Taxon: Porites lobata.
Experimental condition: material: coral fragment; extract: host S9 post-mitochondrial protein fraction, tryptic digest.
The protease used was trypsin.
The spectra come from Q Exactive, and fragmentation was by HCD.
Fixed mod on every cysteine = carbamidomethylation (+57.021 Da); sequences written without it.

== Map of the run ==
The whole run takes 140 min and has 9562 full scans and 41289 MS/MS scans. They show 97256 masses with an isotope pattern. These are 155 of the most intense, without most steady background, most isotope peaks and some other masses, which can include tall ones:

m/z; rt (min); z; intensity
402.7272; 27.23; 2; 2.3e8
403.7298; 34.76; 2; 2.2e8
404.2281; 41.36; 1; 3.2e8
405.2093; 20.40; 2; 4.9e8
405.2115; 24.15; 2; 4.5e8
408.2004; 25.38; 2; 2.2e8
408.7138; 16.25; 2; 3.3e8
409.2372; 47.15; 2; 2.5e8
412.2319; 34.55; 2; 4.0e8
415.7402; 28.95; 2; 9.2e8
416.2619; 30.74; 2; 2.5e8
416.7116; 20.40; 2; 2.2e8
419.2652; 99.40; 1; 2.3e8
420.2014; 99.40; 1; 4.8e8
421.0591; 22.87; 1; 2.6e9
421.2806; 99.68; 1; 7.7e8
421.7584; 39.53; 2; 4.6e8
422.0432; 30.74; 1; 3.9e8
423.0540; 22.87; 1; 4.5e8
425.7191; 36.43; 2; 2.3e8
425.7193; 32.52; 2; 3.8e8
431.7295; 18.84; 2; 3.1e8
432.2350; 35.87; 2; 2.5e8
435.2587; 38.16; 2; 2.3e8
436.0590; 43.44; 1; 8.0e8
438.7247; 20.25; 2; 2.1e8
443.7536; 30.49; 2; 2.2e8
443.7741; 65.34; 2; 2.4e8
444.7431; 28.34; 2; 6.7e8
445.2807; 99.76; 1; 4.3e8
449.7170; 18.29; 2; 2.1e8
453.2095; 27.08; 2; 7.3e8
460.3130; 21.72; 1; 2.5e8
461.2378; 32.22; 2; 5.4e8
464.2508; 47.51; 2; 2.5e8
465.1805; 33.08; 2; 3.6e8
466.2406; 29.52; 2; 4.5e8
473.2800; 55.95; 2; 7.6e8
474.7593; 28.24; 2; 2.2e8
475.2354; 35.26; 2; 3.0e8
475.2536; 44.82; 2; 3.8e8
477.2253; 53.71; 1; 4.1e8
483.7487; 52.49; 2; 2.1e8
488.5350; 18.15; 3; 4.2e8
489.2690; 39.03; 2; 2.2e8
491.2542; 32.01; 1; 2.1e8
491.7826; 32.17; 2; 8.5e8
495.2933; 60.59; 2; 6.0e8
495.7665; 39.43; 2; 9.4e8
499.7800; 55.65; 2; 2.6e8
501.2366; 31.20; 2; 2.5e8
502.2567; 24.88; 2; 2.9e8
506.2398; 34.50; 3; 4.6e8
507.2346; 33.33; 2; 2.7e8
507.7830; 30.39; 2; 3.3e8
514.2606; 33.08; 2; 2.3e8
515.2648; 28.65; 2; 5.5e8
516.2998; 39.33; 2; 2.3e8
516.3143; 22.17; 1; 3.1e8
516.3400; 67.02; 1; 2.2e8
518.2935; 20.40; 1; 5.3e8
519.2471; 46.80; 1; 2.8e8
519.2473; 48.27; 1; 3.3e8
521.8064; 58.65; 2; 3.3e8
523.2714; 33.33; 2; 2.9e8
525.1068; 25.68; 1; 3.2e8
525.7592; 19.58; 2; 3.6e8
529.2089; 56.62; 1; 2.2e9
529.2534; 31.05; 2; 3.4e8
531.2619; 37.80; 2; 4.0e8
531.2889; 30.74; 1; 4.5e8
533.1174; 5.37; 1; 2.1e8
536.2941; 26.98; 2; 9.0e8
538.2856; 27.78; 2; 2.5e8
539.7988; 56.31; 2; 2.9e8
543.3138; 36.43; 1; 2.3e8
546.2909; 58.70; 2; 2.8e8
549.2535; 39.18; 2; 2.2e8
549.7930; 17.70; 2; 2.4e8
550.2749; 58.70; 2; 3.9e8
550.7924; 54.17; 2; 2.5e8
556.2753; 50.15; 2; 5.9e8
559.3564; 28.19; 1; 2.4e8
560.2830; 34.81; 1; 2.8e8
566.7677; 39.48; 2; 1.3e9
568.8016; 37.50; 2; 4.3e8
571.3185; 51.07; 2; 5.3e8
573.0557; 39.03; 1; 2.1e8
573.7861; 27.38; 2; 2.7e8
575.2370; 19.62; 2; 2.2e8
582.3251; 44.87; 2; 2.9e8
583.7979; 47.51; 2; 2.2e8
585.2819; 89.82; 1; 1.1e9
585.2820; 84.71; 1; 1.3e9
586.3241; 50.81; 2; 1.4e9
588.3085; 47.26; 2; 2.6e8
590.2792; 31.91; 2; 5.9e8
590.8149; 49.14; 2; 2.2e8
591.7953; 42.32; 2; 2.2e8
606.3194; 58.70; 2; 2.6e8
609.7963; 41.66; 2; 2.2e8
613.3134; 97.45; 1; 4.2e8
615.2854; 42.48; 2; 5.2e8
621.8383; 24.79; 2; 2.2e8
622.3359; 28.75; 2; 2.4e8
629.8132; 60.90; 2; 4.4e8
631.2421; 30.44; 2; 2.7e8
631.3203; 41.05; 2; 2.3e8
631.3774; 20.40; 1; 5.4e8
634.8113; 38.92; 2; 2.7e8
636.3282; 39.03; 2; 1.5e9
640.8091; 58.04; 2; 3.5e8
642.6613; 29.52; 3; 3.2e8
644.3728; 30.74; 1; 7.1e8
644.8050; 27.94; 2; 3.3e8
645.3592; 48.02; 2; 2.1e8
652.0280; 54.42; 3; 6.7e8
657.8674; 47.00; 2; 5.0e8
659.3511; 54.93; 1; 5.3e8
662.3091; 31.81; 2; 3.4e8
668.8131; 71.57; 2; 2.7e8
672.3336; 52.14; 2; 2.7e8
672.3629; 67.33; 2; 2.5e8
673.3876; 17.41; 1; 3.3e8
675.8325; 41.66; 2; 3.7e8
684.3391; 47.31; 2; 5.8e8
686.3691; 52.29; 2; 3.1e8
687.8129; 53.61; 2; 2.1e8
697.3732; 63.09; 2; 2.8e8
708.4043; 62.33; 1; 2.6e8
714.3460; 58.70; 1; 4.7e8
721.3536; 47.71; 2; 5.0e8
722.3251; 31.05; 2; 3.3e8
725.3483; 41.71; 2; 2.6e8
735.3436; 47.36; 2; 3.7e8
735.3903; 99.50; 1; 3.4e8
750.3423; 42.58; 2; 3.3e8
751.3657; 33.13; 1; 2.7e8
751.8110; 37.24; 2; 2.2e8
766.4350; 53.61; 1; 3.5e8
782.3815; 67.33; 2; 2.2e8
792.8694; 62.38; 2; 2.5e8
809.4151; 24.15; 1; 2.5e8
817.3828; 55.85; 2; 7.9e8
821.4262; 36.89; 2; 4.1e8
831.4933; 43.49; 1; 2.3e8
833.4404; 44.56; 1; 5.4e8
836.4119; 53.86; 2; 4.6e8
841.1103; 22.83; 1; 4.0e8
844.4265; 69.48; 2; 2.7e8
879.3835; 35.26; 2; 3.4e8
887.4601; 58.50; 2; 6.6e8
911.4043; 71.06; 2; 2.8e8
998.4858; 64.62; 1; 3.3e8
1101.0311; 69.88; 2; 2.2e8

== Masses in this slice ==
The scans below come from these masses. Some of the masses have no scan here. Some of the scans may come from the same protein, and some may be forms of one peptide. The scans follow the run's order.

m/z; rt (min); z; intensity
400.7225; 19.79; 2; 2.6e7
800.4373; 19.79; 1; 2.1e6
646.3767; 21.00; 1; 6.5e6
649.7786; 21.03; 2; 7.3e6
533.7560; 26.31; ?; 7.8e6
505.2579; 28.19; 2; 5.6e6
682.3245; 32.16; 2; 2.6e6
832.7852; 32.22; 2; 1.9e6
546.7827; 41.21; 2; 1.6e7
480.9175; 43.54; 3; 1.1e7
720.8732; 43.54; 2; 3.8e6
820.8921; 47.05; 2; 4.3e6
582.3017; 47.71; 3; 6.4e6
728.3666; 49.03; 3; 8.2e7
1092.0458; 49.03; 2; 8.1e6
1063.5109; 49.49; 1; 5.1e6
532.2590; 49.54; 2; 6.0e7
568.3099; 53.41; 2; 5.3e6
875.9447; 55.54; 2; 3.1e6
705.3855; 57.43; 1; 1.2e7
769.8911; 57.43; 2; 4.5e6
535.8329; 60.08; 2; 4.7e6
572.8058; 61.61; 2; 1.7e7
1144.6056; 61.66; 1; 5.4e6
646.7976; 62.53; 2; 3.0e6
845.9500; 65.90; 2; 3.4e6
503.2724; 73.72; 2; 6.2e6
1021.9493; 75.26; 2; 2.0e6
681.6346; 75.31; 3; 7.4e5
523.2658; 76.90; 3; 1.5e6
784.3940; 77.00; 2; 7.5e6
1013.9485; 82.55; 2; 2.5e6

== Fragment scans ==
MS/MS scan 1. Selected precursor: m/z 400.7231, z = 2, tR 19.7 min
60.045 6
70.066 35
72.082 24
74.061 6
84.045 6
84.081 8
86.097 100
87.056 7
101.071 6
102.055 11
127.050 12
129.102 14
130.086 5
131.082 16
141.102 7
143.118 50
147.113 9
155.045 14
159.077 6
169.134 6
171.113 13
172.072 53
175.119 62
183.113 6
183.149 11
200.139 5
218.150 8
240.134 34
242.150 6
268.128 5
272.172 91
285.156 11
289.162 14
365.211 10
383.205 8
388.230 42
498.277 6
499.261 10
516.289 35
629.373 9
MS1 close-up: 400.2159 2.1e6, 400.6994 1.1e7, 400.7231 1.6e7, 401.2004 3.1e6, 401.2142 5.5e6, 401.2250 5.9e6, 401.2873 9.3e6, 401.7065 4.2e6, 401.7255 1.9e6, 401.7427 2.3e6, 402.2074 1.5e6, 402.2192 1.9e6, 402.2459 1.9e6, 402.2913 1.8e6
Rank 1: GNIQVNR (90%)
From: Glutamate dehydrogenase (PLOB_00004696, A0ABN8N6Z8)
Peak identities: 86.10: imm. L/I, 175.12: y1, 172.07: b2, 388.23: y3, 516.29: y4, 72.08: imm. V, 289.16: y2, 155.05: b2-NH3, 285.16: b3, 499.26: y4-NH3, 629.37: y5, 87.06: imm. N, 84.05: imm. Q-NH3, 498.28: y4-H2O, 242.15: internal IQ, 101.07: imm. Q, 268.13: b3-NH3

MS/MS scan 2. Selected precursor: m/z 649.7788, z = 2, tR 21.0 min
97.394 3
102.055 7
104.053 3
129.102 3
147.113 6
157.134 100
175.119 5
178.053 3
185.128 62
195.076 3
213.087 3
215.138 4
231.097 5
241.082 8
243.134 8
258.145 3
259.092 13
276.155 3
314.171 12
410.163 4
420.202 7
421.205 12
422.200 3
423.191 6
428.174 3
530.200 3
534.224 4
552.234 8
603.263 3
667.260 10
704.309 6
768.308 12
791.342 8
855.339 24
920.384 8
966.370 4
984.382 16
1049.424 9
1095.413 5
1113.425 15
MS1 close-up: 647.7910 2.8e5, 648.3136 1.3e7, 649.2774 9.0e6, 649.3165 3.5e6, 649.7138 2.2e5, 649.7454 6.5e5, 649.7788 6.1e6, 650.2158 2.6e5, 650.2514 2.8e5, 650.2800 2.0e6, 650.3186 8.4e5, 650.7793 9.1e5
Rank 1: none found
Part of the spectrum fits: ALEESTDEM(+15.99)EK [z=2] - 147.11: y1, 185.13: b2, 276.16: y2, 314.17: b3, 423.19: y3, 552.23: y4, 667.26: y5, 768.31: y6, 855.34: y7, 984.38: y8, 1113.43: y9

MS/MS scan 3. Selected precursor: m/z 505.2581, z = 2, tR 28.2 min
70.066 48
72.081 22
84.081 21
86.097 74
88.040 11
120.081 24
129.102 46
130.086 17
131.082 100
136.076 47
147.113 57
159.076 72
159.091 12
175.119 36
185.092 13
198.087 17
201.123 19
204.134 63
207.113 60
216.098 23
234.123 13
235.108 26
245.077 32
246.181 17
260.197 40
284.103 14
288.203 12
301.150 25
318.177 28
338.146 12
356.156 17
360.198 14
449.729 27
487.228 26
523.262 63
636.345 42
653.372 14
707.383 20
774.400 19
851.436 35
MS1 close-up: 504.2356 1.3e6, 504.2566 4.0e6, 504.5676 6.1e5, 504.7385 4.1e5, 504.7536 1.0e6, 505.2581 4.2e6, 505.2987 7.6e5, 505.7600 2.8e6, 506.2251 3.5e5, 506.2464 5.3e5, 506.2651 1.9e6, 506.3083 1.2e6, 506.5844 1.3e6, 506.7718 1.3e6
Rank 1: SAGSAIYANR (99%)
From: Uncharacterized protein (PLOB_00022133, A0ABN8NQP7)
Peak identities: 131.08: a2, 86.10: imm. L/I, 159.08: b2, 523.26: y4, 207.11: internal YA-CO, 136.08: imm. Y, 636.35: y5, 175.12: y1, 851.44: y8, 235.11: internal YA, 216.10: b3, 707.38: y6, 198.09: b3-H2O, 356.16: b5-H2O, 360.20: y3

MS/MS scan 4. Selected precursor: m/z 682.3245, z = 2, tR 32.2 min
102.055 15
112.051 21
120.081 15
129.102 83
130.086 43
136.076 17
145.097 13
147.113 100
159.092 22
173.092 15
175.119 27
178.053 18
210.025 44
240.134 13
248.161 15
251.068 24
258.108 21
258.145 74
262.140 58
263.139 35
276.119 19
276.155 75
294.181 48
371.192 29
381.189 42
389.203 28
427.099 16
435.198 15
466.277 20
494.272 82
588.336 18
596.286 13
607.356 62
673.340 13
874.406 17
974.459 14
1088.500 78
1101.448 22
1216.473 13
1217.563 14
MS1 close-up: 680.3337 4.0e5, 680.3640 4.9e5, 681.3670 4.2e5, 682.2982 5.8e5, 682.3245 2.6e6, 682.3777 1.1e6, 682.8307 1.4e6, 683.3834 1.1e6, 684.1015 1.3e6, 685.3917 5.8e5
Rank 1: TAWTREEVDEK (65%)
From: Glutamate dehydrogenase (PLOB_00004696, A0ABN8N6Z8), if the peptide is right
Peak identities: 147.11: y1, 129.10: y1-H2O, 1088.50: b9, 276.16: y2, 258.15: y2-H2O, 130.09: y1-NH3, 159.09: imm. W, 874.41: b7, 102.06: imm. E, 173.09: b2, 596.29: y9++, 145.10: a2

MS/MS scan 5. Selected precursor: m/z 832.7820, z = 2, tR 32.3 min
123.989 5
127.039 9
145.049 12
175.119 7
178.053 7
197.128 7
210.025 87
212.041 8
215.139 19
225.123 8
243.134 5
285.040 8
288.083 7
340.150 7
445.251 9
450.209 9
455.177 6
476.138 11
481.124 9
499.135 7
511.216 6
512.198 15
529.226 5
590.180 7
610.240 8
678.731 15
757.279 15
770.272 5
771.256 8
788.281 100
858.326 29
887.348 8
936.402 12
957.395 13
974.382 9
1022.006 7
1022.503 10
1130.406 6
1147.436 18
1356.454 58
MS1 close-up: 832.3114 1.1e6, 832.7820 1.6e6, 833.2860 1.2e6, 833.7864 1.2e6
Rank 1: unknown

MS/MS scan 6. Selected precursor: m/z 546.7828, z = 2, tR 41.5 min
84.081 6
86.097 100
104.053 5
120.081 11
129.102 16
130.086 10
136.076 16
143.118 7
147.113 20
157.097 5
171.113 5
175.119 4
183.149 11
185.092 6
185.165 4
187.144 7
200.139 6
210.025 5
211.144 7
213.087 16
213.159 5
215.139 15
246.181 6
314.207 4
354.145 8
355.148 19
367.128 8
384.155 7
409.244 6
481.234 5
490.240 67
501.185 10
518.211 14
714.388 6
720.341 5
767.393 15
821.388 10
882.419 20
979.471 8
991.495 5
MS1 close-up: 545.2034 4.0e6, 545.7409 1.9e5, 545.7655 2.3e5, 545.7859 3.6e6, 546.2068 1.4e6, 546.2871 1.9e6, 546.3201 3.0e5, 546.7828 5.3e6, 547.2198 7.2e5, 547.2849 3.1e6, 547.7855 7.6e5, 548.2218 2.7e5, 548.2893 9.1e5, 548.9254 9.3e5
Rank 1: LPDGSVDYVK (99%)
From: Glutamate dehydrogenase (PLOB_00004696, A0ABN8N6Z8)
Peak identities: 86.10: imm. L/I, 490.24: y9++, 882.42: y8, 147.11: y1, 136.08: imm. Y, 213.09: internal PD, 129.10: y1-H2O, 767.39: y7, 183.15: a2, 130.09: y1-NH3, 979.47: y9, 211.14: b2, 409.24: y3, 185.09: internal PD-CO, 84.08: imm. K-NH3, 246.18: y2, 481.23: y9-H2O++

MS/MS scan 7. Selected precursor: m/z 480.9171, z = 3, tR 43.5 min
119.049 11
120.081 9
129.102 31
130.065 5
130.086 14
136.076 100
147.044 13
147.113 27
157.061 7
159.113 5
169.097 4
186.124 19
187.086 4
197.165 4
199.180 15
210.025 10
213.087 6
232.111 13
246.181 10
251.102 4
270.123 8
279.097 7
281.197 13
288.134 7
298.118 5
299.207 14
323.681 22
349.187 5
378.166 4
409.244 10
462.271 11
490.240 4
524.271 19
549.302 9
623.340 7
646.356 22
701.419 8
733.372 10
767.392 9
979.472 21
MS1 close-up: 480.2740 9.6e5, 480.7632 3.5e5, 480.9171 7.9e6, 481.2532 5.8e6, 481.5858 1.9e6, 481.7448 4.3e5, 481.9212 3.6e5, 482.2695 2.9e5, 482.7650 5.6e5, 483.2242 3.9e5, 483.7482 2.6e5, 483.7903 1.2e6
Relative to scan 6, this peptide measures about 348.18 Da heavier. Recurring here: scan 6's y1, y2, y3, y7, y9 and y9++.
Rank 1: YGKLPDGSVDYVK (99%)
From: Glutamate dehydrogenase (PLOB_00004696, A0ABN8N6Z8)
Peak identities: 136.08: imm. Y, 129.10: y1-H2O, 147.11: y1, 979.47: y9, 186.12: internal GK, 524.27: y4, 299.21: internal GKL, 130.09: y1-NH3, 462.27: b4, 246.18: y2, 409.24: y3, 767.39: y7, 623.34: y5, 279.10: internal DY, 213.09: internal PD, 349.19: b3, 251.10: internal DY-CO, 490.24: y9++, 378.17: internal VDY

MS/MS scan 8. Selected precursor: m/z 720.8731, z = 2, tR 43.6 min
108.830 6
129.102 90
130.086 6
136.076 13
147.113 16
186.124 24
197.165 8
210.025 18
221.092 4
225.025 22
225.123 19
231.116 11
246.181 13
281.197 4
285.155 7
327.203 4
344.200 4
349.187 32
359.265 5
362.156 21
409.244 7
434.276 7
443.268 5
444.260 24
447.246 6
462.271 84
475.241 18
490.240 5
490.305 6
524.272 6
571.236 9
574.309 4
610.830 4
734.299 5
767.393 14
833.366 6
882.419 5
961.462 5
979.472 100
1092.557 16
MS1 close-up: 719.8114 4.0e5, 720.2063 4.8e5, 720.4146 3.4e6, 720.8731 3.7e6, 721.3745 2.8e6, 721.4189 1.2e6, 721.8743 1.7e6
Same neutral mass as scan 7, at another charge and at about the same time. The peaks in common include scan 7's b4, y1, y2, y3, y4, y7, y9 and y9++.
Rank 1: YGKLPDGSVDYVK (99%)
From: Glutamate dehydrogenase (PLOB_00004696, A0ABN8N6Z8)
Peak identities: 979.47: y9, 129.10: y1-H2O, 462.27: b4, 349.19: b3, 186.12: internal GK, 444.26: b4-H2O, 1092.56: y10, 147.11: y1, 767.39: y7, 136.08: imm. Y, 246.18: y2, 571.24: internal PDGSVD, 409.24: y3, 434.28: a4, 130.09: y1-NH3, 524.27: y4, 961.46: y9-H2O, 882.42: y8, 490.24: y9++, 221.09: b2, 610.83: y11++

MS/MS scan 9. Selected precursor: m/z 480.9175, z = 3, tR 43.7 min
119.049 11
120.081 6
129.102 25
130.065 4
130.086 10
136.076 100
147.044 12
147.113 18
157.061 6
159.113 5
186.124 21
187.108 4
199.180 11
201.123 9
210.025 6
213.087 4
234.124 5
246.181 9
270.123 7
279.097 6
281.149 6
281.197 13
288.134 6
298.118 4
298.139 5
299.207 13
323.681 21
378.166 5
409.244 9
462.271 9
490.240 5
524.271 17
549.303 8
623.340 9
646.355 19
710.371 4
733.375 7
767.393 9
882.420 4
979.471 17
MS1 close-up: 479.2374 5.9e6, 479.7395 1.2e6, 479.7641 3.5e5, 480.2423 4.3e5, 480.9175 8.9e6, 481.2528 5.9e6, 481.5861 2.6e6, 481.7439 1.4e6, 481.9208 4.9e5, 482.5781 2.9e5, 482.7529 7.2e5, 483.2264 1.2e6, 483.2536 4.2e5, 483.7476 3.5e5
Same neutral mass as scan 8, at another charge and at about the same time. Recurring here: scan 8's y1, y2, y3, y4, y7, y8, y9 and y9++.
Rank 1: YGKLPDGSVDYVK (99%)
From: Glutamate dehydrogenase (PLOB_00004696, A0ABN8N6Z8)
Peak identities: 136.08: imm. Y, 129.10: y1-H2O, 186.12: internal GK, 147.11: y1, 524.27: y4, 979.47: y9, 299.21: internal GKL, 130.09: y1-NH3, 462.27: b4, 767.39: y7, 409.24: y3, 246.18: y2, 623.34: y5, 279.10: internal DY, 378.17: internal VDY, 159.11: internal SV-CO, 490.24: y9++, 710.37: y6, 882.42: y8, 187.11: internal SV, 213.09: internal PD

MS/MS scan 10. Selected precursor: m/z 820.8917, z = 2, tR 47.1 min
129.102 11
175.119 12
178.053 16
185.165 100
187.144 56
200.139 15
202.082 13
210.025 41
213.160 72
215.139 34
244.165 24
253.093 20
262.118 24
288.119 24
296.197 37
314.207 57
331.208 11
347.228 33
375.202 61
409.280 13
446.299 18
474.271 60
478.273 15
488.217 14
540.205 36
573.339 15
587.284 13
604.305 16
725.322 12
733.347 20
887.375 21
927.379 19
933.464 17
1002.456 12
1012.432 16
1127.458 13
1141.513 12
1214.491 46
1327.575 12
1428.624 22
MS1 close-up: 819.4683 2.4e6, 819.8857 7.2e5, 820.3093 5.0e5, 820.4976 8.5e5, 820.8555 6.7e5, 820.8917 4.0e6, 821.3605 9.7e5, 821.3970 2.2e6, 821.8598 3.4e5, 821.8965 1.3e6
Rank 1: VITLSDSNGTIHDPDG (90%)
From: Glutamate dehydrogenase (PLOB_00004696, A0ABN8N6Z8)
Peak identities: 185.17: a2, 213.16: b2, 314.21: b3, 187.14: internal IT-CO, 1214.49: y12, 296.20: b3-H2O, 540.21: y5, 215.14: internal IT, 288.12: y3, 1428.62: y14, 253.09: internal HD, 1012.43: y10, 1127.46: y11, 409.28: b4-H2O, 202.08: internal SN, 1327.58: y13

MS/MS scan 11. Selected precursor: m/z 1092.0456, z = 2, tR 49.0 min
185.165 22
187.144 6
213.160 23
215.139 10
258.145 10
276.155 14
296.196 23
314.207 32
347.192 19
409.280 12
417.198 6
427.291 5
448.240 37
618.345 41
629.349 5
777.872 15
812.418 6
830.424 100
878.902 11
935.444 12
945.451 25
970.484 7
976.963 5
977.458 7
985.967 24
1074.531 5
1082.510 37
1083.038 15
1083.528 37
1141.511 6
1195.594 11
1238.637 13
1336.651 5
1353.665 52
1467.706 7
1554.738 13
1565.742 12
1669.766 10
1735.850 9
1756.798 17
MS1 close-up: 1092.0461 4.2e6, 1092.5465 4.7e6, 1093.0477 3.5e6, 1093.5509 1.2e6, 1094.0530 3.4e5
Compared with scan 10, the neutral mass is about 542.31 Da heavier. The peaks in common include scan 10's b2 and b3. Shifted by that mass: scan 10's y5 to 1082.51 (y10 here), y10 to 1554.74 (y15 here), y11 to 1669.77 (y16 here), y12 to 1756.80 (y17 here).
Rank 1: VITLSDSNGTIHDPDGITAEK (99%)
From: Glutamate dehydrogenase (PLOB_00004696, A0ABN8N6Z8)
Peak identities: 830.42: b8, 1353.67: b13, 618.35: y6, 1083.53: prec-NH3++, 448.24: y4, 1082.51: y10, 314.21: b3, 945.45: y9, 985.97: y19++, 213.16: b2, 296.20: b3-H2O, 185.17: a2, 347.19: y3, 1756.80: y17, 777.87: y15++, 1083.04: prec-H2O++, 276.16: y2, 1554.74: y15, 1238.64: b12, 1565.74: b15, 409.28: b4-H2O, 935.44: y18++, 1195.59: y11, 878.90: y17++, 258.15: y2-H2O, 215.14: internal IT, 1669.77: y16, 1735.85: b17, 977.46: y19-NH3++, 1467.71: y14, 970.48: b10-H2O, 187.14: internal IT-CO, 812.42: b8-H2O, 417.20: internal TLSD, 976.96: y19-H2O++, 629.35: b6, 427.29: b4

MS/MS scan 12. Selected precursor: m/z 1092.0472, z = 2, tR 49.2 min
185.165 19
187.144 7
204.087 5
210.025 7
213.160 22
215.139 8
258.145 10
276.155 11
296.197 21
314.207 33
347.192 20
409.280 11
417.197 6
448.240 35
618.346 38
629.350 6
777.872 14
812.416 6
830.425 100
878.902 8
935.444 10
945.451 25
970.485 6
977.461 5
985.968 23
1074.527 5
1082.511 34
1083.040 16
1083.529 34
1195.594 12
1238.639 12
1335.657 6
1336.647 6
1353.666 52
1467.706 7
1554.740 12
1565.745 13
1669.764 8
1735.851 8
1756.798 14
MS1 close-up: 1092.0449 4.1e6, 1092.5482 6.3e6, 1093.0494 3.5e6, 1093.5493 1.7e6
The same precursor as scan 11 and at about the same time. Recurring here: scan 11's y14, y15, y15++, y16, y17, y17++, y18++ and y19++.
Rank 1: VITLSDSNGTIHDPDGITAEK (99%)
From: Glutamate dehydrogenase (PLOB_00004696, A0ABN8N6Z8)
Peak identities: 830.43: b8, 1353.67: b13, 618.35: y6, 448.24: y4, 1083.53: prec-NH3++, 1082.51: y10, 314.21: b3, 945.45: y9, 985.97: y19++, 213.16: b2, 296.20: b3-H2O, 347.19: y3, 185.17: a2, 1083.04: prec-H2O++, 1756.80: y17, 777.87: y15++, 1565.75: b15, 1554.74: y15, 1195.59: y11, 1238.64: b12, 409.28: b4-H2O, 276.16: y2, 258.15: y2-H2O, 935.44: y18++, 215.14: internal IT, 1669.76: y16, 878.90: y17++, 1735.85: b17, 187.14: internal IT-CO, 1467.71: y14, 1336.65: b13-NH3, 970.49: b10-H2O, 417.20: internal TLSD, 812.42: b8-H2O, 629.35: b6, 1335.66: b13-H2O, 977.46: y19-NH3++

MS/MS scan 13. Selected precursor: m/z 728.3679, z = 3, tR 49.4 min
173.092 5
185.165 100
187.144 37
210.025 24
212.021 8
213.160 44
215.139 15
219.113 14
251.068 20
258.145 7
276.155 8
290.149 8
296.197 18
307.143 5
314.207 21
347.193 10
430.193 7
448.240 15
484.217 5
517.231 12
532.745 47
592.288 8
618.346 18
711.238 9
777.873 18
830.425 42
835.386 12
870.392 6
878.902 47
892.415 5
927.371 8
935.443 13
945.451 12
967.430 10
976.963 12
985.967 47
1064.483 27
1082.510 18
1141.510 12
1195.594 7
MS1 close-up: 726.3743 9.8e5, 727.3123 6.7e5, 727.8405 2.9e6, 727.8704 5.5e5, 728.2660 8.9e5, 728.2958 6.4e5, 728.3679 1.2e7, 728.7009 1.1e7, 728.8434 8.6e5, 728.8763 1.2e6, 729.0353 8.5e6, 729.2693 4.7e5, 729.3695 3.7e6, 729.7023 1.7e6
The same neutral mass as scan 12, at another charge and at about the same time. Recurring here: scan 12's y6, y9, y10, y11, y15++, y17++, y18++ and y19++.
Rank 1: VITLSDSNGTIHDPDGITAEK (99%)
From: Glutamate dehydrogenase (PLOB_00004696, A0ABN8N6Z8)
Peak identities: 185.17: a2, 985.97: y19++, 878.90: y17++, 213.16: b2, 830.43: b8, 187.14: internal IT-CO, 314.21: b3, 777.87: y15++, 618.35: y6, 296.20: b3-H2O, 1082.51: y10, 448.24: y4, 215.14: internal IT, 935.44: y18++, 945.45: y9, 976.96: y19-H2O++, 835.39: y16++, 347.19: y3, 276.16: y2, 1195.59: y11, 258.15: y2-H2O, 870.39: y17-NH3++, 173.09: internal TA

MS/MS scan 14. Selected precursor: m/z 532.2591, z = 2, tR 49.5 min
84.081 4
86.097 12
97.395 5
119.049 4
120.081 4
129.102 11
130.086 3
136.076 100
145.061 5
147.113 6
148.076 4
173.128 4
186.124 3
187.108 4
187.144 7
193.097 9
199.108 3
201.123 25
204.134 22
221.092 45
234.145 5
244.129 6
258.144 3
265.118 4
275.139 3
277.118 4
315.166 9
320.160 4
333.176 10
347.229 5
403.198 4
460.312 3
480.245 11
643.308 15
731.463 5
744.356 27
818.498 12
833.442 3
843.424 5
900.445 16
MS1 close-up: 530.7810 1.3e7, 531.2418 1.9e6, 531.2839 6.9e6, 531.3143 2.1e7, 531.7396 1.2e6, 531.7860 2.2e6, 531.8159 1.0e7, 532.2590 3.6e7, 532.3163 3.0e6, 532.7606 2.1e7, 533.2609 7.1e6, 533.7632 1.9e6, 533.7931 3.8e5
Rank 1: YGVTYFEGK (99%)
From: Glutamate dehydrogenase (PLOB_00004696, A0ABN8N6Z8)
Peak identities: 136.08: imm. Y, 221.09: b2, 744.36: y6, 201.12: internal VT, 204.13: y2, 900.45: y8, 643.31: y5, 480.25: y4, 129.10: y1-H2O, 333.18: y3, 315.17: y3-H2O, 193.10: a2, 147.11: y1, 843.42: y7, 265.12: internal TY, 187.11: y2-NH3, 120.08: imm. F, 403.20: b4-H2O, 320.16: b3, 277.12: internal FE, 173.13: internal VT-CO, 84.08: imm. K-NH3, 186.12: y2-H2O, 130.09: y1-NH3, 258.14: internal GVT

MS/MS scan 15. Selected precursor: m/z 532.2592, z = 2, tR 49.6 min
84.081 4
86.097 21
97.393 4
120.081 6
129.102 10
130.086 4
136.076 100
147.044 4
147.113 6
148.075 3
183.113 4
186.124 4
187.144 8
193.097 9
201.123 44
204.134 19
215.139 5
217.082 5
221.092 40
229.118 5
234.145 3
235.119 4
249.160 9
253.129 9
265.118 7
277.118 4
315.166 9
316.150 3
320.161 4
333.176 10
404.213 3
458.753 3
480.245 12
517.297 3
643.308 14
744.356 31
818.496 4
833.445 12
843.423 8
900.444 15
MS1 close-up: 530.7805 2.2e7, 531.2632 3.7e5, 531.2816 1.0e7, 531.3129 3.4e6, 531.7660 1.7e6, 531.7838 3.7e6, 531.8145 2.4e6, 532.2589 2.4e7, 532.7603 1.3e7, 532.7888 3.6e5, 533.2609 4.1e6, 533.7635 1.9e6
The same precursor as scan 14 and at about the same time. The peaks in common include scan 14's y1, y2, y3, y4, y5, y6, y7 and y8.
Rank 1: YGVTYFEGK (99%)
From: Glutamate dehydrogenase (PLOB_00004696, A0ABN8N6Z8)
Peak identities: 136.08: imm. Y, 201.12: internal VT, 221.09: b2, 744.36: y6, 204.13: y2, 900.44: y8, 643.31: y5, 480.25: y4, 333.18: y3, 129.10: y1-H2O, 315.17: y3-H2O, 193.10: a2, 843.42: y7, 265.12: internal TY, 147.11: y1, 120.08: imm. F, 84.08: imm. K-NH3, 277.12: internal FE, 320.16: b3, 183.11: internal VT-H2O, 186.12: y2-H2O, 130.09: y1-NH3, 316.15: y3-NH3

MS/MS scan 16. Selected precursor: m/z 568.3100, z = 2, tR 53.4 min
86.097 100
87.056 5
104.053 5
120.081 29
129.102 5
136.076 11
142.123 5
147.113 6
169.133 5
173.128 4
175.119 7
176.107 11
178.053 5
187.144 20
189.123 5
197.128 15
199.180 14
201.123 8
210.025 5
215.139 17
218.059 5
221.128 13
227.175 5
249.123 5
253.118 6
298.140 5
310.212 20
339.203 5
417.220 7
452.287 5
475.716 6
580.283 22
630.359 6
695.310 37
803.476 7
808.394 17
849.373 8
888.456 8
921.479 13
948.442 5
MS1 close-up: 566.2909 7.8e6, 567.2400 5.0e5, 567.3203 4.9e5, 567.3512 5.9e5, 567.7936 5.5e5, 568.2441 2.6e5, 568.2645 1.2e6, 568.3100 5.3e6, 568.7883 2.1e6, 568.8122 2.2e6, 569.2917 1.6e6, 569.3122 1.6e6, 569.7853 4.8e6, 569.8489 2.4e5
Rank 1: LTLIDYGNAR (99%)
From: Protein kinase domain-containing protein (PLOB_00014035, A0ABN8R316)
Peak identities: 86.10: imm. L/I, 695.31: y6, 580.28: y5, 187.14: a2, 310.21: b3-H2O, 808.39: y7, 215.14: b2, 197.13: b2-H2O, 199.18: internal LI-CO, 921.48: y8, 136.08: imm. Y, 417.22: y4, 175.12: y1, 227.18: internal LI, 87.06: imm. N

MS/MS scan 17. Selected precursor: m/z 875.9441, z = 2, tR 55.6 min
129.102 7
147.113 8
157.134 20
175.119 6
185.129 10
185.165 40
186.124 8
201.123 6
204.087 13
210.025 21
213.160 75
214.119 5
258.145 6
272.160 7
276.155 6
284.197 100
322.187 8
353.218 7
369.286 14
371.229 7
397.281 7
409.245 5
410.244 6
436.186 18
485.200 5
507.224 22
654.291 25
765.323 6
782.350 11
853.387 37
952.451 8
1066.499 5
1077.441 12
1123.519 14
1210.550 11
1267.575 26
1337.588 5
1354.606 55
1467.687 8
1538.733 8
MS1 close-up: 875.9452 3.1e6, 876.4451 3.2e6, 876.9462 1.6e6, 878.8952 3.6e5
Rank 1: LVAISGSGNVAQFACEK (99%)
From: Glutamate dehydrogenase (PLOB_00004696, A0ABN8N6Z8)
Peak identities: 284.20: b3, 213.16: b2, 1354.61: y13, 185.17: a2, 853.39: y7, 1267.58: y12, 654.29: y5, 507.22: y4, 157.13: internal AI-CO, 436.19: y3, 369.29: a4, 1123.52: y10, 1210.55: y11, 782.35: y6, 185.13: internal AI, 1538.73: y15, 1467.69: y14, 186.12: internal NV-CO, 147.11: y1, 952.45: y8, 371.23: internal VAIS, 129.10: y1-H2O, 397.28: b4, 272.16: internal AIS, 201.12: internal IS, 276.16: y2, 765.32: y6-NH3, 258.15: y2-H2O, 1337.59: y13-NH3, 214.12: internal NV, 1066.50: y9

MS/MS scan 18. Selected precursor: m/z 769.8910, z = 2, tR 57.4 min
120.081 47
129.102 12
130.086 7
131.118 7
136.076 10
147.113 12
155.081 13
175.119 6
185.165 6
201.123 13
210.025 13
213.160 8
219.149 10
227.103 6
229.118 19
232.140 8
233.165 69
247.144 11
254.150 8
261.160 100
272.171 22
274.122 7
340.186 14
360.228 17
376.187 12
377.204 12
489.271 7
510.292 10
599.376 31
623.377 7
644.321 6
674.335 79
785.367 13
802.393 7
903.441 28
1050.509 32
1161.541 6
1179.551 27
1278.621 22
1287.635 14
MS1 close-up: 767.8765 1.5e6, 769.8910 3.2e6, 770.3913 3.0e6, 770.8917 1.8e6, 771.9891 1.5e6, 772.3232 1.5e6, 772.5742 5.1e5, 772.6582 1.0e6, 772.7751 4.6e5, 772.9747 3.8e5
Rank 1: IFVEFTQPAETEK (99%)
From: RRM domain-containing protein (PLOB_00032065, A0ABN8NXG7)
Peak identities: 261.16: b2, 674.34: y6, 233.17: a2, 120.08: imm. F, 1050.51: y9, 903.44: y8, 1179.55: y10, 1278.62: y11, 229.12: internal VE, 360.23: b3, 785.37: y7-NH3, 201.12: internal VE-CO, 376.19: internal FVE, 147.11: y1, 377.20: y3, 129.10: y1-H2O, 247.14: internal FV, 219.15: internal FV-CO, 489.27: b4, 130.09: y1-NH3, 802.39: y7, 1161.54: y10-H2O

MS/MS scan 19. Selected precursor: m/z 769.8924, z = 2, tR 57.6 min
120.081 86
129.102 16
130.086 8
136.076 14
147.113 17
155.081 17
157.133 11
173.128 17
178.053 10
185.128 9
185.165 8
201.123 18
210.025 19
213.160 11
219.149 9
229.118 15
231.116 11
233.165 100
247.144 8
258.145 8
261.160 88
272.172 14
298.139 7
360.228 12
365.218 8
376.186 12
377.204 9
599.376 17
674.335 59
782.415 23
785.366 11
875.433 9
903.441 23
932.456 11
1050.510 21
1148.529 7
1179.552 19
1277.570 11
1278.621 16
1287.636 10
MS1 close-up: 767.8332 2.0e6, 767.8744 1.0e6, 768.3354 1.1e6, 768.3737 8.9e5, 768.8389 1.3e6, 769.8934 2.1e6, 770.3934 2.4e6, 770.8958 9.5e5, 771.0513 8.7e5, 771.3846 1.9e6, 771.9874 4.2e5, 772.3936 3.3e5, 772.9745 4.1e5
Same precursor as scan 18 and at about the same time. Recurring here: that scan's b3, y1, y3, y6, y8, y9, y10 and y11.
Rank 1: IFVEFTQPAETEK (99%)
From: RRM domain-containing protein (PLOB_00032065, A0ABN8NXG7)
Peak identities: 233.17: a2, 261.16: b2, 120.08: imm. F, 674.34: y6, 903.44: y8, 1050.51: y9, 1179.55: y10, 201.12: internal VE-CO, 147.11: y1, 1278.62: y11, 129.10: y1-H2O, 229.12: internal VE, 376.19: internal FVE, 360.23: b3, 785.37: y7-NH3, 377.20: y3, 219.15: internal FV-CO, 247.14: internal FV, 130.09: y1-NH3, 258.15: y2-H2O, 298.14: internal PAE

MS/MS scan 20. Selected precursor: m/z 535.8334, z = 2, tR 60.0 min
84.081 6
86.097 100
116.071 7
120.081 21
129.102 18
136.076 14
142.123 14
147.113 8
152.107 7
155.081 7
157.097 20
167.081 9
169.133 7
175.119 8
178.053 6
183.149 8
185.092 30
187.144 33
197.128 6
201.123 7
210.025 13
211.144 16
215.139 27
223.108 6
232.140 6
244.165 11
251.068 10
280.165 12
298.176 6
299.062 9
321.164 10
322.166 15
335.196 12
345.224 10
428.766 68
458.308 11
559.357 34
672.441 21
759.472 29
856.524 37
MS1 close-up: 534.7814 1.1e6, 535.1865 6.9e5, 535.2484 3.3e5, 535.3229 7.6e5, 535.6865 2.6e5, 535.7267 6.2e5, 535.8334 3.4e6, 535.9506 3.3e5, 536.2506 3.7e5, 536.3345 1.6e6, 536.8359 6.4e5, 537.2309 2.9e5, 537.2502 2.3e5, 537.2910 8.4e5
Rank 1: LTPSITILGR (99%)
From: Uncharacterized protein (PLOB_00022133, A0ABN8NQP7)
Peak identities: 86.10: imm. L/I, 428.77: y8++, 856.52: y8, 559.36: y5, 187.14: a2, 185.09: internal PS, 759.47: y7, 215.14: b2, 672.44: y6, 157.10: internal PS-CO, 280.17: internal PSI-H2O, 458.31: y4, 345.22: y3, 167.08: internal PS-H2O, 175.12: y1, 201.12: internal SI, 232.14: y2, 197.13: b2-H2O, 298.18: internal PSI

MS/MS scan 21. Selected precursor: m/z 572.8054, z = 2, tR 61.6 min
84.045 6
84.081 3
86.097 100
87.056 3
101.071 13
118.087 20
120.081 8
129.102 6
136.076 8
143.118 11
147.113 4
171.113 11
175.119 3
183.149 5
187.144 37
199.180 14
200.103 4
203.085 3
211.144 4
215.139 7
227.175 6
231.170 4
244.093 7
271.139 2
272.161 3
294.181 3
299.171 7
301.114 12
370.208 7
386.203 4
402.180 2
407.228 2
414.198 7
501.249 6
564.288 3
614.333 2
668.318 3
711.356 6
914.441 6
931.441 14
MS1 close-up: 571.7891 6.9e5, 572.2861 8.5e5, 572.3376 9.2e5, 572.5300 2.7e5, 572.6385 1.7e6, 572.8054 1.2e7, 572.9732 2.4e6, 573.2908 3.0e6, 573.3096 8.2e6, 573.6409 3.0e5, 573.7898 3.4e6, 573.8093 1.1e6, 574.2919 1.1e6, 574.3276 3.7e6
Rank 1: VAQAMIDQGLV (95%)
From: Glutamate dehydrogenase (PLOB_00004696, A0ABN8N6Z8)
Peak identities: 86.10: imm. L/I, 118.09: y1, 101.07: imm. Q, 301.11: internal DQG, 143.12: a2, 171.11: b2, 299.17: b3, 370.21: b4, 414.20: internal IDQG, 244.09: internal DQ, 711.36: b7-H2O, 914.44: b9, 501.25: b5, 84.05: imm. Q-NH3, 200.10: internal AQ, 231.17: y2, 564.29: prec-NH3++, 203.09: internal AM, 271.14: internal AQA, 402.18: internal AQAM, 614.33: b6

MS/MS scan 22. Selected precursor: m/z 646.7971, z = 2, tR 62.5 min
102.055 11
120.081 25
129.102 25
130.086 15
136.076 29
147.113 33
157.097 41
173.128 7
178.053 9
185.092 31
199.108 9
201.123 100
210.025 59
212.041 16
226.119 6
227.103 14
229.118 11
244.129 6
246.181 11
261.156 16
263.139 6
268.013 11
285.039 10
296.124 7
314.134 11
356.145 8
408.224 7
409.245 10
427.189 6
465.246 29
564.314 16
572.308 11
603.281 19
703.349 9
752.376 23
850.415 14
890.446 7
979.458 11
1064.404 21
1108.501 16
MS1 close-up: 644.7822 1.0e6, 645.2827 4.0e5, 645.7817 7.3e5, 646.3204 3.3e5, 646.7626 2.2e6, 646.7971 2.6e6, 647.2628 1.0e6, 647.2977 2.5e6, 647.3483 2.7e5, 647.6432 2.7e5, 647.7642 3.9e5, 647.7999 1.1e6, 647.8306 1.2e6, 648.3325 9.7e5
Rank 1: SPEEFMYYVK (99%)
From: Glutamate dehydrogenase (PLOB_00004696, A0ABN8N6Z8)
Peak identities: 157.10: a2, 147.11: y1, 185.09: b2, 136.08: imm. Y, 129.10: y1-H2O, 120.08: imm. F, 603.28: y9++, 1108.50: y8, 130.09: y1-NH3, 850.42: y6, 227.10: internal PE, 979.46: y7, 572.31: y4, 246.18: y2, 314.13: b3, 102.06: imm. E, 409.25: y3, 703.35: y5, 199.11: internal PE-CO, 356.15: internal PEE, 296.12: b3-H2O, 263.14: internal YV

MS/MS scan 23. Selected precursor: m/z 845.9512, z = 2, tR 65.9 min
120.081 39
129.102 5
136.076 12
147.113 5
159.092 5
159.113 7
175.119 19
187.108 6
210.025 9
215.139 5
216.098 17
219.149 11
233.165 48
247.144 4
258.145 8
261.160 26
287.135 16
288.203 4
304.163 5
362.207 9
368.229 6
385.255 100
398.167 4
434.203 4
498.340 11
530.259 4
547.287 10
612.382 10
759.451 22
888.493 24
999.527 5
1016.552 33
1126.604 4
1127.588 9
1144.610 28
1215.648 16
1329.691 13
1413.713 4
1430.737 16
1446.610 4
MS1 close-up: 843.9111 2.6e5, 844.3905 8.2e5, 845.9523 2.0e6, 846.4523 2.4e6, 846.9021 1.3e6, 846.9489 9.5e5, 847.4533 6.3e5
Rank 1: FITNAQQEFNIPIR (99%)
From: Uncharacterized protein (PLOB_00022133, A0ABN8NQP7)
Peak identities: 385.26: y3, 233.17: a2, 120.08: imm. F, 1016.55: y8, 1144.61: y9, 261.16: b2, 888.49: y7, 759.45: y6, 175.12: y1, 216.10: internal TN, 287.14: internal TNA, 1215.65: y10, 1430.74: y12, 1329.69: y11, 498.34: y4, 547.29: b5, 612.38: y5, 1127.59: y9-NH3, 362.21: b3, 368.23: y3-NH3, 215.14: internal IT, 999.53: y8-NH3, 530.26: b5-NH3, 1126.60: y9-H2O, 1413.71: y12-NH3, 288.20: y2

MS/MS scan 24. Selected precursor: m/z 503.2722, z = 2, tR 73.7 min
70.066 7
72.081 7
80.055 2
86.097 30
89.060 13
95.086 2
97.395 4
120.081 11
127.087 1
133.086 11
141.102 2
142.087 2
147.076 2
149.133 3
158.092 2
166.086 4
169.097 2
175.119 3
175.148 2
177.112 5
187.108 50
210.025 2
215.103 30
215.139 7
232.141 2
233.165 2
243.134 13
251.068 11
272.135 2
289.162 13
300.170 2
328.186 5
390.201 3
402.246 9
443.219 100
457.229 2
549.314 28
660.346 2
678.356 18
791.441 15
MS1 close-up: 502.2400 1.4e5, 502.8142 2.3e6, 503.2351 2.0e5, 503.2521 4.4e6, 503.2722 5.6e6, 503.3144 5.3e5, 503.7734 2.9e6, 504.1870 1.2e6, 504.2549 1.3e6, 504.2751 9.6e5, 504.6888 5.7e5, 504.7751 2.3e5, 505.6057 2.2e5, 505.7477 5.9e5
Rank 1: DVLEFLGGR (99%)
From: Protein kinase domain-containing protein (PLOB_00014035, A0ABN8R316)
Peak identities: 187.11: a2, 215.10: b2, 86.10: imm. L/I, 549.31: y5, 678.36: y6, 791.44: y7, 289.16: y3, 243.13: internal LE, 120.08: imm. F, 402.25: y4, 215.14: internal LE-CO, 72.08: imm. V, 328.19: b3, 175.12: y1, 390.20: internal LEF, 660.35: y6-H2O, 457.23: b4, 232.14: y2, 158.09: y1-NH3, 272.14: y3-NH3

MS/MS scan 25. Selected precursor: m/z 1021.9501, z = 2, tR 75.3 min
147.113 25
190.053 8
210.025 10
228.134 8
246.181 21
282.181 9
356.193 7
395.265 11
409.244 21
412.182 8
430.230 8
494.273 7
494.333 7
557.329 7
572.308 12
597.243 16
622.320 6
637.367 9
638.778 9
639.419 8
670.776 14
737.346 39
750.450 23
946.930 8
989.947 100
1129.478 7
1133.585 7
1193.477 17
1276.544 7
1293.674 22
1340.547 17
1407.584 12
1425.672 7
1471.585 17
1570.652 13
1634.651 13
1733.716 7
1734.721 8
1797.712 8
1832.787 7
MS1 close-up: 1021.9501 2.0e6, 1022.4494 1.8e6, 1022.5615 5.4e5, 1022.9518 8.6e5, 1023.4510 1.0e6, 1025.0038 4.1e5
Against scan 22, the neutral mass is about 750.31 Da heavier. Recurring here: scan 22's y1, y2, y3 and y4.
Rank 1: (+42.01)-M(+15.99)EEFRSPEEFMYYVK (99%)
From: Glutamate dehydrogenase (PLOB_00004696, A0ABN8N6Z8)
Peak identities: 989.95: prec-CH4SO++, 147.11: y1, 409.24: y3, 246.18: y2, 1471.59: b11, 1340.55: b10, 1193.48: b9, 597.24: b9++, 670.78: b10++, 1634.65: b12, 1570.65: b12-CH4SO, 572.31: y4, 1407.58: b11-CH4SO, 190.05: b1, 1734.72: b13-CH4SO 13C, 1797.71: b13, 1276.54: b10-CH4SO, 1733.72: b13-CH4SO, 1129.48: b9-CH4SO, 1832.79: b14-CH4SO

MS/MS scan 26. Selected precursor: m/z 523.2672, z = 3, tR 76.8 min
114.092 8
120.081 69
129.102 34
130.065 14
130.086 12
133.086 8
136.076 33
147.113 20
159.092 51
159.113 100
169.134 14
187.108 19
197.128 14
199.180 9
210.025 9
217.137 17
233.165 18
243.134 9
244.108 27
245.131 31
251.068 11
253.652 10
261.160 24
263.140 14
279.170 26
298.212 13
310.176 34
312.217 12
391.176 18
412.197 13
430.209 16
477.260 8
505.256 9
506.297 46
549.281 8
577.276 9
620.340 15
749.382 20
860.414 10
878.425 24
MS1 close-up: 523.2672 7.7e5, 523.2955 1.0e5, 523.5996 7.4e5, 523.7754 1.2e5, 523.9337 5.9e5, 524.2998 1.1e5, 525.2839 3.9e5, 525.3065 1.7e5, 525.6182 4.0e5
Rank 1: SVWGFIEENPVYK (99%)
From: Glutamate dehydrogenase (PLOB_00004696, A0ABN8N6Z8)
Peak identities: 159.11: a2, 120.08: imm. F, 159.09: imm. W, 506.30: y4, 310.18: y2, 129.10: y1-H2O, 136.08: imm. Y, 244.11: internal WG, 878.43: y7, 261.16: internal FI, 147.11: y1, 749.38: y6, 187.11: b2, 233.17: internal FI-CO, 391.18: internal WGF, 430.21: b4, 620.34: y5, 197.13: internal PV, 263.14: internal VY, 169.13: internal PV-CO, 412.20: b4-H2O, 130.09: y1-NH3, 860.41: y7-H2O, 253.65: y4++, 577.28: b5, 243.13: internal IE, 549.28: a5

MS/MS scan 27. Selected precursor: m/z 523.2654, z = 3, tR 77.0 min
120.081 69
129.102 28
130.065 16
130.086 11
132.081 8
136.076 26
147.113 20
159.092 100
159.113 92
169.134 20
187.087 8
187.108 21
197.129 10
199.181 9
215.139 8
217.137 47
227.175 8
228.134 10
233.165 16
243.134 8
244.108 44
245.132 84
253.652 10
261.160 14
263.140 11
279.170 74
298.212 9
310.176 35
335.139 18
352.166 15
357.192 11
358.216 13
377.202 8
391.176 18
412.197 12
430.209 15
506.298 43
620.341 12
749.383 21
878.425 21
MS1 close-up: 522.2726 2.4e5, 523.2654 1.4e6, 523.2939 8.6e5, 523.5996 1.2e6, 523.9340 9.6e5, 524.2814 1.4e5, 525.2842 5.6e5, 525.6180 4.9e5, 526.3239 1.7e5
The same precursor as scan 26 and at about the same time. Shared peaks include that scan's b4, y1, y2, y4, y4++, y5, y6 and y7.
Rank 1: SVWGFIEENPVYK (99%)
From: Glutamate dehydrogenase (PLOB_00004696, A0ABN8N6Z8)
Peak identities: 159.09: imm. W, 159.11: a2, 120.08: imm. F, 244.11: internal WG, 506.30: y4, 310.18: y2, 129.10: y1-H2O, 136.08: imm. Y, 878.43: y7, 749.38: y6, 187.11: b2, 169.13: internal PV-CO, 147.11: y1, 391.18: internal WGF, 233.17: internal FI-CO, 430.21: b4, 261.16: internal FI, 412.20: b4-H2O, 620.34: y5, 263.14: internal VY, 130.09: y1-NH3, 197.13: internal PV, 253.65: y4++, 243.13: internal IE, 215.14: internal IE-CO

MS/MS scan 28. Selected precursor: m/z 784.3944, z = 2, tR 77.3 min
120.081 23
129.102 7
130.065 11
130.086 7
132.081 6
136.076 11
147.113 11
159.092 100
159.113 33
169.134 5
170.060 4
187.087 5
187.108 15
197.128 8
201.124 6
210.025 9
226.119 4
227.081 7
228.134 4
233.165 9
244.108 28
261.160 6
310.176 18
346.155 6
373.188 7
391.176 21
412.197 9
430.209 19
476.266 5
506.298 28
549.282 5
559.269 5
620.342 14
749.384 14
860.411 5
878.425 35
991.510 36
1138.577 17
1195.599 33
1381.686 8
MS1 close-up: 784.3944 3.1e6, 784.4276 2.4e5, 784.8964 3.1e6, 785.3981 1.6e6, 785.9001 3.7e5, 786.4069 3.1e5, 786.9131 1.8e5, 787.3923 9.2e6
The same neutral mass as scan 27, at another charge and at about the same time. Shared peaks include scan 27's b2, b4, y1, y2, y4, y5, y6 and y7.
Rank 1: SVWGFIEENPVYK (99%)
From: Glutamate dehydrogenase (PLOB_00004696, A0ABN8N6Z8)
Peak identities: 159.09: imm. W, 991.51: y8, 878.43: y7, 1195.60: y10, 159.11: a2, 244.11: internal WG, 506.30: y4, 120.08: imm. F, 391.18: internal WGF, 430.21: b4, 310.18: y2, 1138.58: y9, 187.11: b2, 620.34: y5, 749.38: y6, 136.08: imm. Y, 147.11: y1, 233.17: internal FI-CO, 412.20: b4-H2O, 1381.69: y11, 197.13: internal PV, 373.19: b3, 129.10: y1-H2O, 130.09: y1-NH3, 261.16: internal FI, 860.41: y7-H2O, 169.13: internal PV-CO, 559.27: b5-H2O

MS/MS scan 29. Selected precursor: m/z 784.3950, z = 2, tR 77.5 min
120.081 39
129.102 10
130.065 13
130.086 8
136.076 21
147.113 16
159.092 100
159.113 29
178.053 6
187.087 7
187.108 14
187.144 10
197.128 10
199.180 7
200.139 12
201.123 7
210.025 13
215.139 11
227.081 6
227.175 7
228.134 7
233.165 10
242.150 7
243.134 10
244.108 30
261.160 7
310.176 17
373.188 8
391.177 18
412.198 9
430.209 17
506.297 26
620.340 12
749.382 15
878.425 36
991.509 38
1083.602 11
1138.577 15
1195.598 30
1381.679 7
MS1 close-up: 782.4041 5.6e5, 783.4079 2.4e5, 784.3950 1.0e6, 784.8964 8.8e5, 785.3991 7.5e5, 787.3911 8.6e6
The same neutral mass as scan 27, at another charge. Recurring here: that scan's b2, b4, y1, y2, y4, y5, y6 and y7.
Rank 1: SVWGFIEENPVYK (99%)
From: Glutamate dehydrogenase (PLOB_00004696, A0ABN8N6Z8)
Peak identities: 159.09: imm. W, 120.08: imm. F, 991.51: y8, 878.43: y7, 244.11: internal WG, 1195.60: y10, 159.11: a2, 506.30: y4, 136.08: imm. Y, 391.18: internal WGF, 430.21: b4, 310.18: y2, 147.11: y1, 1138.58: y9, 749.38: y6, 187.11: b2, 620.34: y5, 215.14: internal IE-CO, 243.13: internal IE, 129.10: y1-H2O, 233.17: internal FI-CO, 197.13: internal PV, 412.20: b4-H2O, 373.19: b3, 130.09: y1-NH3, 261.16: internal FI, 1381.68: y11

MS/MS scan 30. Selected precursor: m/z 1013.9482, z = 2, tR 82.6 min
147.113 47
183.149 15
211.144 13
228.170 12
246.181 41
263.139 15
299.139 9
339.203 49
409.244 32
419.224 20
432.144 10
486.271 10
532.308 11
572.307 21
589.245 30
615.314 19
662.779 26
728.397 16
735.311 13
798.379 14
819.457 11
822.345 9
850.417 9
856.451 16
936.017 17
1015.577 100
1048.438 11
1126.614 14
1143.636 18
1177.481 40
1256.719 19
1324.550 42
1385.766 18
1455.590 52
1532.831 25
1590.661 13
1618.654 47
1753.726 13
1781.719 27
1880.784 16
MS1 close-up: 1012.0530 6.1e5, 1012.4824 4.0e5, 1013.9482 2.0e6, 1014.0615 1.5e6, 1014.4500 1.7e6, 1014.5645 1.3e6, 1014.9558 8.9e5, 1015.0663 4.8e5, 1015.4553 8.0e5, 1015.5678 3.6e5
Against scan 25, this peptide measures about 16.00 Da lighter. The peaks in common include that scan's y1, y2, y3 and y4. Shifted by that mass, divided by the ion's charge: that scan's b9 to 1177.48, b9++ to 589.25, b10 to 1324.55, b10++ to 662.78, b11 to 1455.59.
Rank 1: (+42.01)-MEEFRSPEEFMYYVK (99%)
From: Glutamate dehydrogenase (PLOB_00004696, A0ABN8N6Z8)
Peak identities: 1455.59: b11, 147.11: y1, 1618.65: b12, 1324.55: b10, 246.18: y2, 1177.48: b9, 409.24: y3, 589.25: b9++, 1781.72: b13, 662.78: b10++, 572.31: y4, 1880.78: b14, 263.14: internal YV, 798.38: y12++, 1590.66: a12, 1753.73: a13, 735.31: b5, 228.17: y2-H2O, 1048.44: b8, 432.14: b3, 822.35: b6, 850.42: y6

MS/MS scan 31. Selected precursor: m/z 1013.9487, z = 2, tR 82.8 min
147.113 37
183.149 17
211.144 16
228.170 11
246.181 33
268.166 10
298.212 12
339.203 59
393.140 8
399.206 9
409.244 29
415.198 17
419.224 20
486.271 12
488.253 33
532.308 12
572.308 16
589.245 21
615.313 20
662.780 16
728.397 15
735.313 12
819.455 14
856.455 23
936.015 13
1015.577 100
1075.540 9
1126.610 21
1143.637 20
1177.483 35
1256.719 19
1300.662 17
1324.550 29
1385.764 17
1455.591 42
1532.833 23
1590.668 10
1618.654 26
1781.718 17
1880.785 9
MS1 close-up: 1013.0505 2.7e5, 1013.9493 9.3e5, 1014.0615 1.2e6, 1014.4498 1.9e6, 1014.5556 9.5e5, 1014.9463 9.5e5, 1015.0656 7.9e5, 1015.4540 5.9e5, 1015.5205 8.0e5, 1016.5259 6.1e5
Same precursor as scan 30 and at about the same time. The peaks in common include that scan's b11, b12, b13, b14, y1, y2, y3 and y4.
Rank 1: (+42.01)-MEEFRSPEEFMYYVK (99%)
From: Glutamate dehydrogenase (PLOB_00004696, A0ABN8N6Z8)
Peak identities: 1455.59: b11, 147.11: y1, 1177.48: b9, 246.18: y2, 409.24: y3, 1324.55: b10, 1618.65: b12, 589.25: b9++, 1781.72: b13, 572.31: y4, 662.78: b10++, 735.31: b5, 228.17: y2-H2O, 1590.67: a12, 1880.79: b14

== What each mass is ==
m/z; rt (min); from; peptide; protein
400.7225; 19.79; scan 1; GNIQVNR; Glutamate dehydrogenase (A0ABN8N6Z8)
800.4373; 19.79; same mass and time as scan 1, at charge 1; GNIQVNR; Glutamate dehydrogenase (A0ABN8N6Z8)
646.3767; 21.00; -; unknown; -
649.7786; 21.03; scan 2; unknown; -
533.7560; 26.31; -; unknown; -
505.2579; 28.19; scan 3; SAGSAIYANR; Uncharacterized protein (A0ABN8NQP7)
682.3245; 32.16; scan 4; TAWTREEVDEK (uncertain); Glutamate dehydrogenase (A0ABN8N6Z8), if the peptide is right
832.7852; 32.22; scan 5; unknown; -
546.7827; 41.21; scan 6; LPDGSVDYVK; Glutamate dehydrogenase (A0ABN8N6Z8)
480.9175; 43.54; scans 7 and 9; YGKLPDGSVDYVK; Glutamate dehydrogenase (A0ABN8N6Z8)
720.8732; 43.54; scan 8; YGKLPDGSVDYVK; Glutamate dehydrogenase (A0ABN8N6Z8)
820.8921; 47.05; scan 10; VITLSDSNGTIHDPDG; Glutamate dehydrogenase (A0ABN8N6Z8)
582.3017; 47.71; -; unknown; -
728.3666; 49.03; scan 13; VITLSDSNGTIHDPDGITAEK; Glutamate dehydrogenase (A0ABN8N6Z8)
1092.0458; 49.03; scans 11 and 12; VITLSDSNGTIHDPDGITAEK; Glutamate dehydrogenase (A0ABN8N6Z8)
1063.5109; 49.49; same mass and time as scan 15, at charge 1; YGVTYFEGK; Glutamate dehydrogenase (A0ABN8N6Z8)
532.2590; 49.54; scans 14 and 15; YGVTYFEGK; Glutamate dehydrogenase (A0ABN8N6Z8)
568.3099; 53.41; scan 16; LTLIDYGNAR; Protein kinase domain-containing protein (A0ABN8R316)
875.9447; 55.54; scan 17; LVAISGSGNVAQFACEK; Glutamate dehydrogenase (A0ABN8N6Z8)
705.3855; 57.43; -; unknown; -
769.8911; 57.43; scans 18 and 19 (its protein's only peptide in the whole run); IFVEFTQPAETEK; RRM domain-containing protein (A0ABN8NXG7) (rests on one peptide)
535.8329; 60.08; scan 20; LTPSITILGR; Uncharacterized protein (A0ABN8NQP7)
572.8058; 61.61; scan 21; VAQAMIDQGLV; Glutamate dehydrogenase (A0ABN8N6Z8)
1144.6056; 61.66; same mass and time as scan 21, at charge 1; VAQAMIDQGLV; Glutamate dehydrogenase (A0ABN8N6Z8)
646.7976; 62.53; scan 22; SPEEFMYYVK; Glutamate dehydrogenase (A0ABN8N6Z8)
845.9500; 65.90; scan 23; FITNAQQEFNIPIR; Uncharacterized protein (A0ABN8NQP7)
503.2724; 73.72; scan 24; DVLEFLGGR; Protein kinase domain-containing protein (A0ABN8R316)
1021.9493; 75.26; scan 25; (+42.01)-M(+15.99)EEFRSPEEFMYYVK; Glutamate dehydrogenase (A0ABN8N6Z8)
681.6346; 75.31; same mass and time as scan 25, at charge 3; (+42.01)-M(+15.99)EEFRSPEEFMYYVK; Glutamate dehydrogenase (A0ABN8N6Z8)
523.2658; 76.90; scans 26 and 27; SVWGFIEENPVYK; Glutamate dehydrogenase (A0ABN8N6Z8)
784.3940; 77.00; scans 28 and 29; SVWGFIEENPVYK; Glutamate dehydrogenase (A0ABN8N6Z8)
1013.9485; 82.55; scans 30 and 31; (+42.01)-MEEFRSPEEFMYYVK; Glutamate dehydrogenase (A0ABN8N6Z8)

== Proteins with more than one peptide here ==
- Scans 1, 6, 7, 8, 9, 10, 11, 12, 13, 14, 15, 17, 21, 22, 25, 26, 27, 28, 29, 30 and 31: 11 peptides of Glutamate dehydrogenase (PLOB_00004696, A0ABN8N6Z8). These scans cover residues 1-15, 34-46, 72-78, 234-250, 258-278, 300-308, 416-428 and 438-448 of its 448 residues. Scan 4 may belong here too.
- Scans 3, 20 and 23: 3 peptides of Uncharacterized protein (PLOB_00022133, A0ABN8NQP7). These scans cover residues 68-81, 248-257 and 379-388 of its 419 residues.
- Scans 16 and 24: 2 peptides of Protein kinase domain-containing protein (PLOB_00014035, A0ABN8R316). These scans cover residues 92-100 and 145-154 of its 327 residues.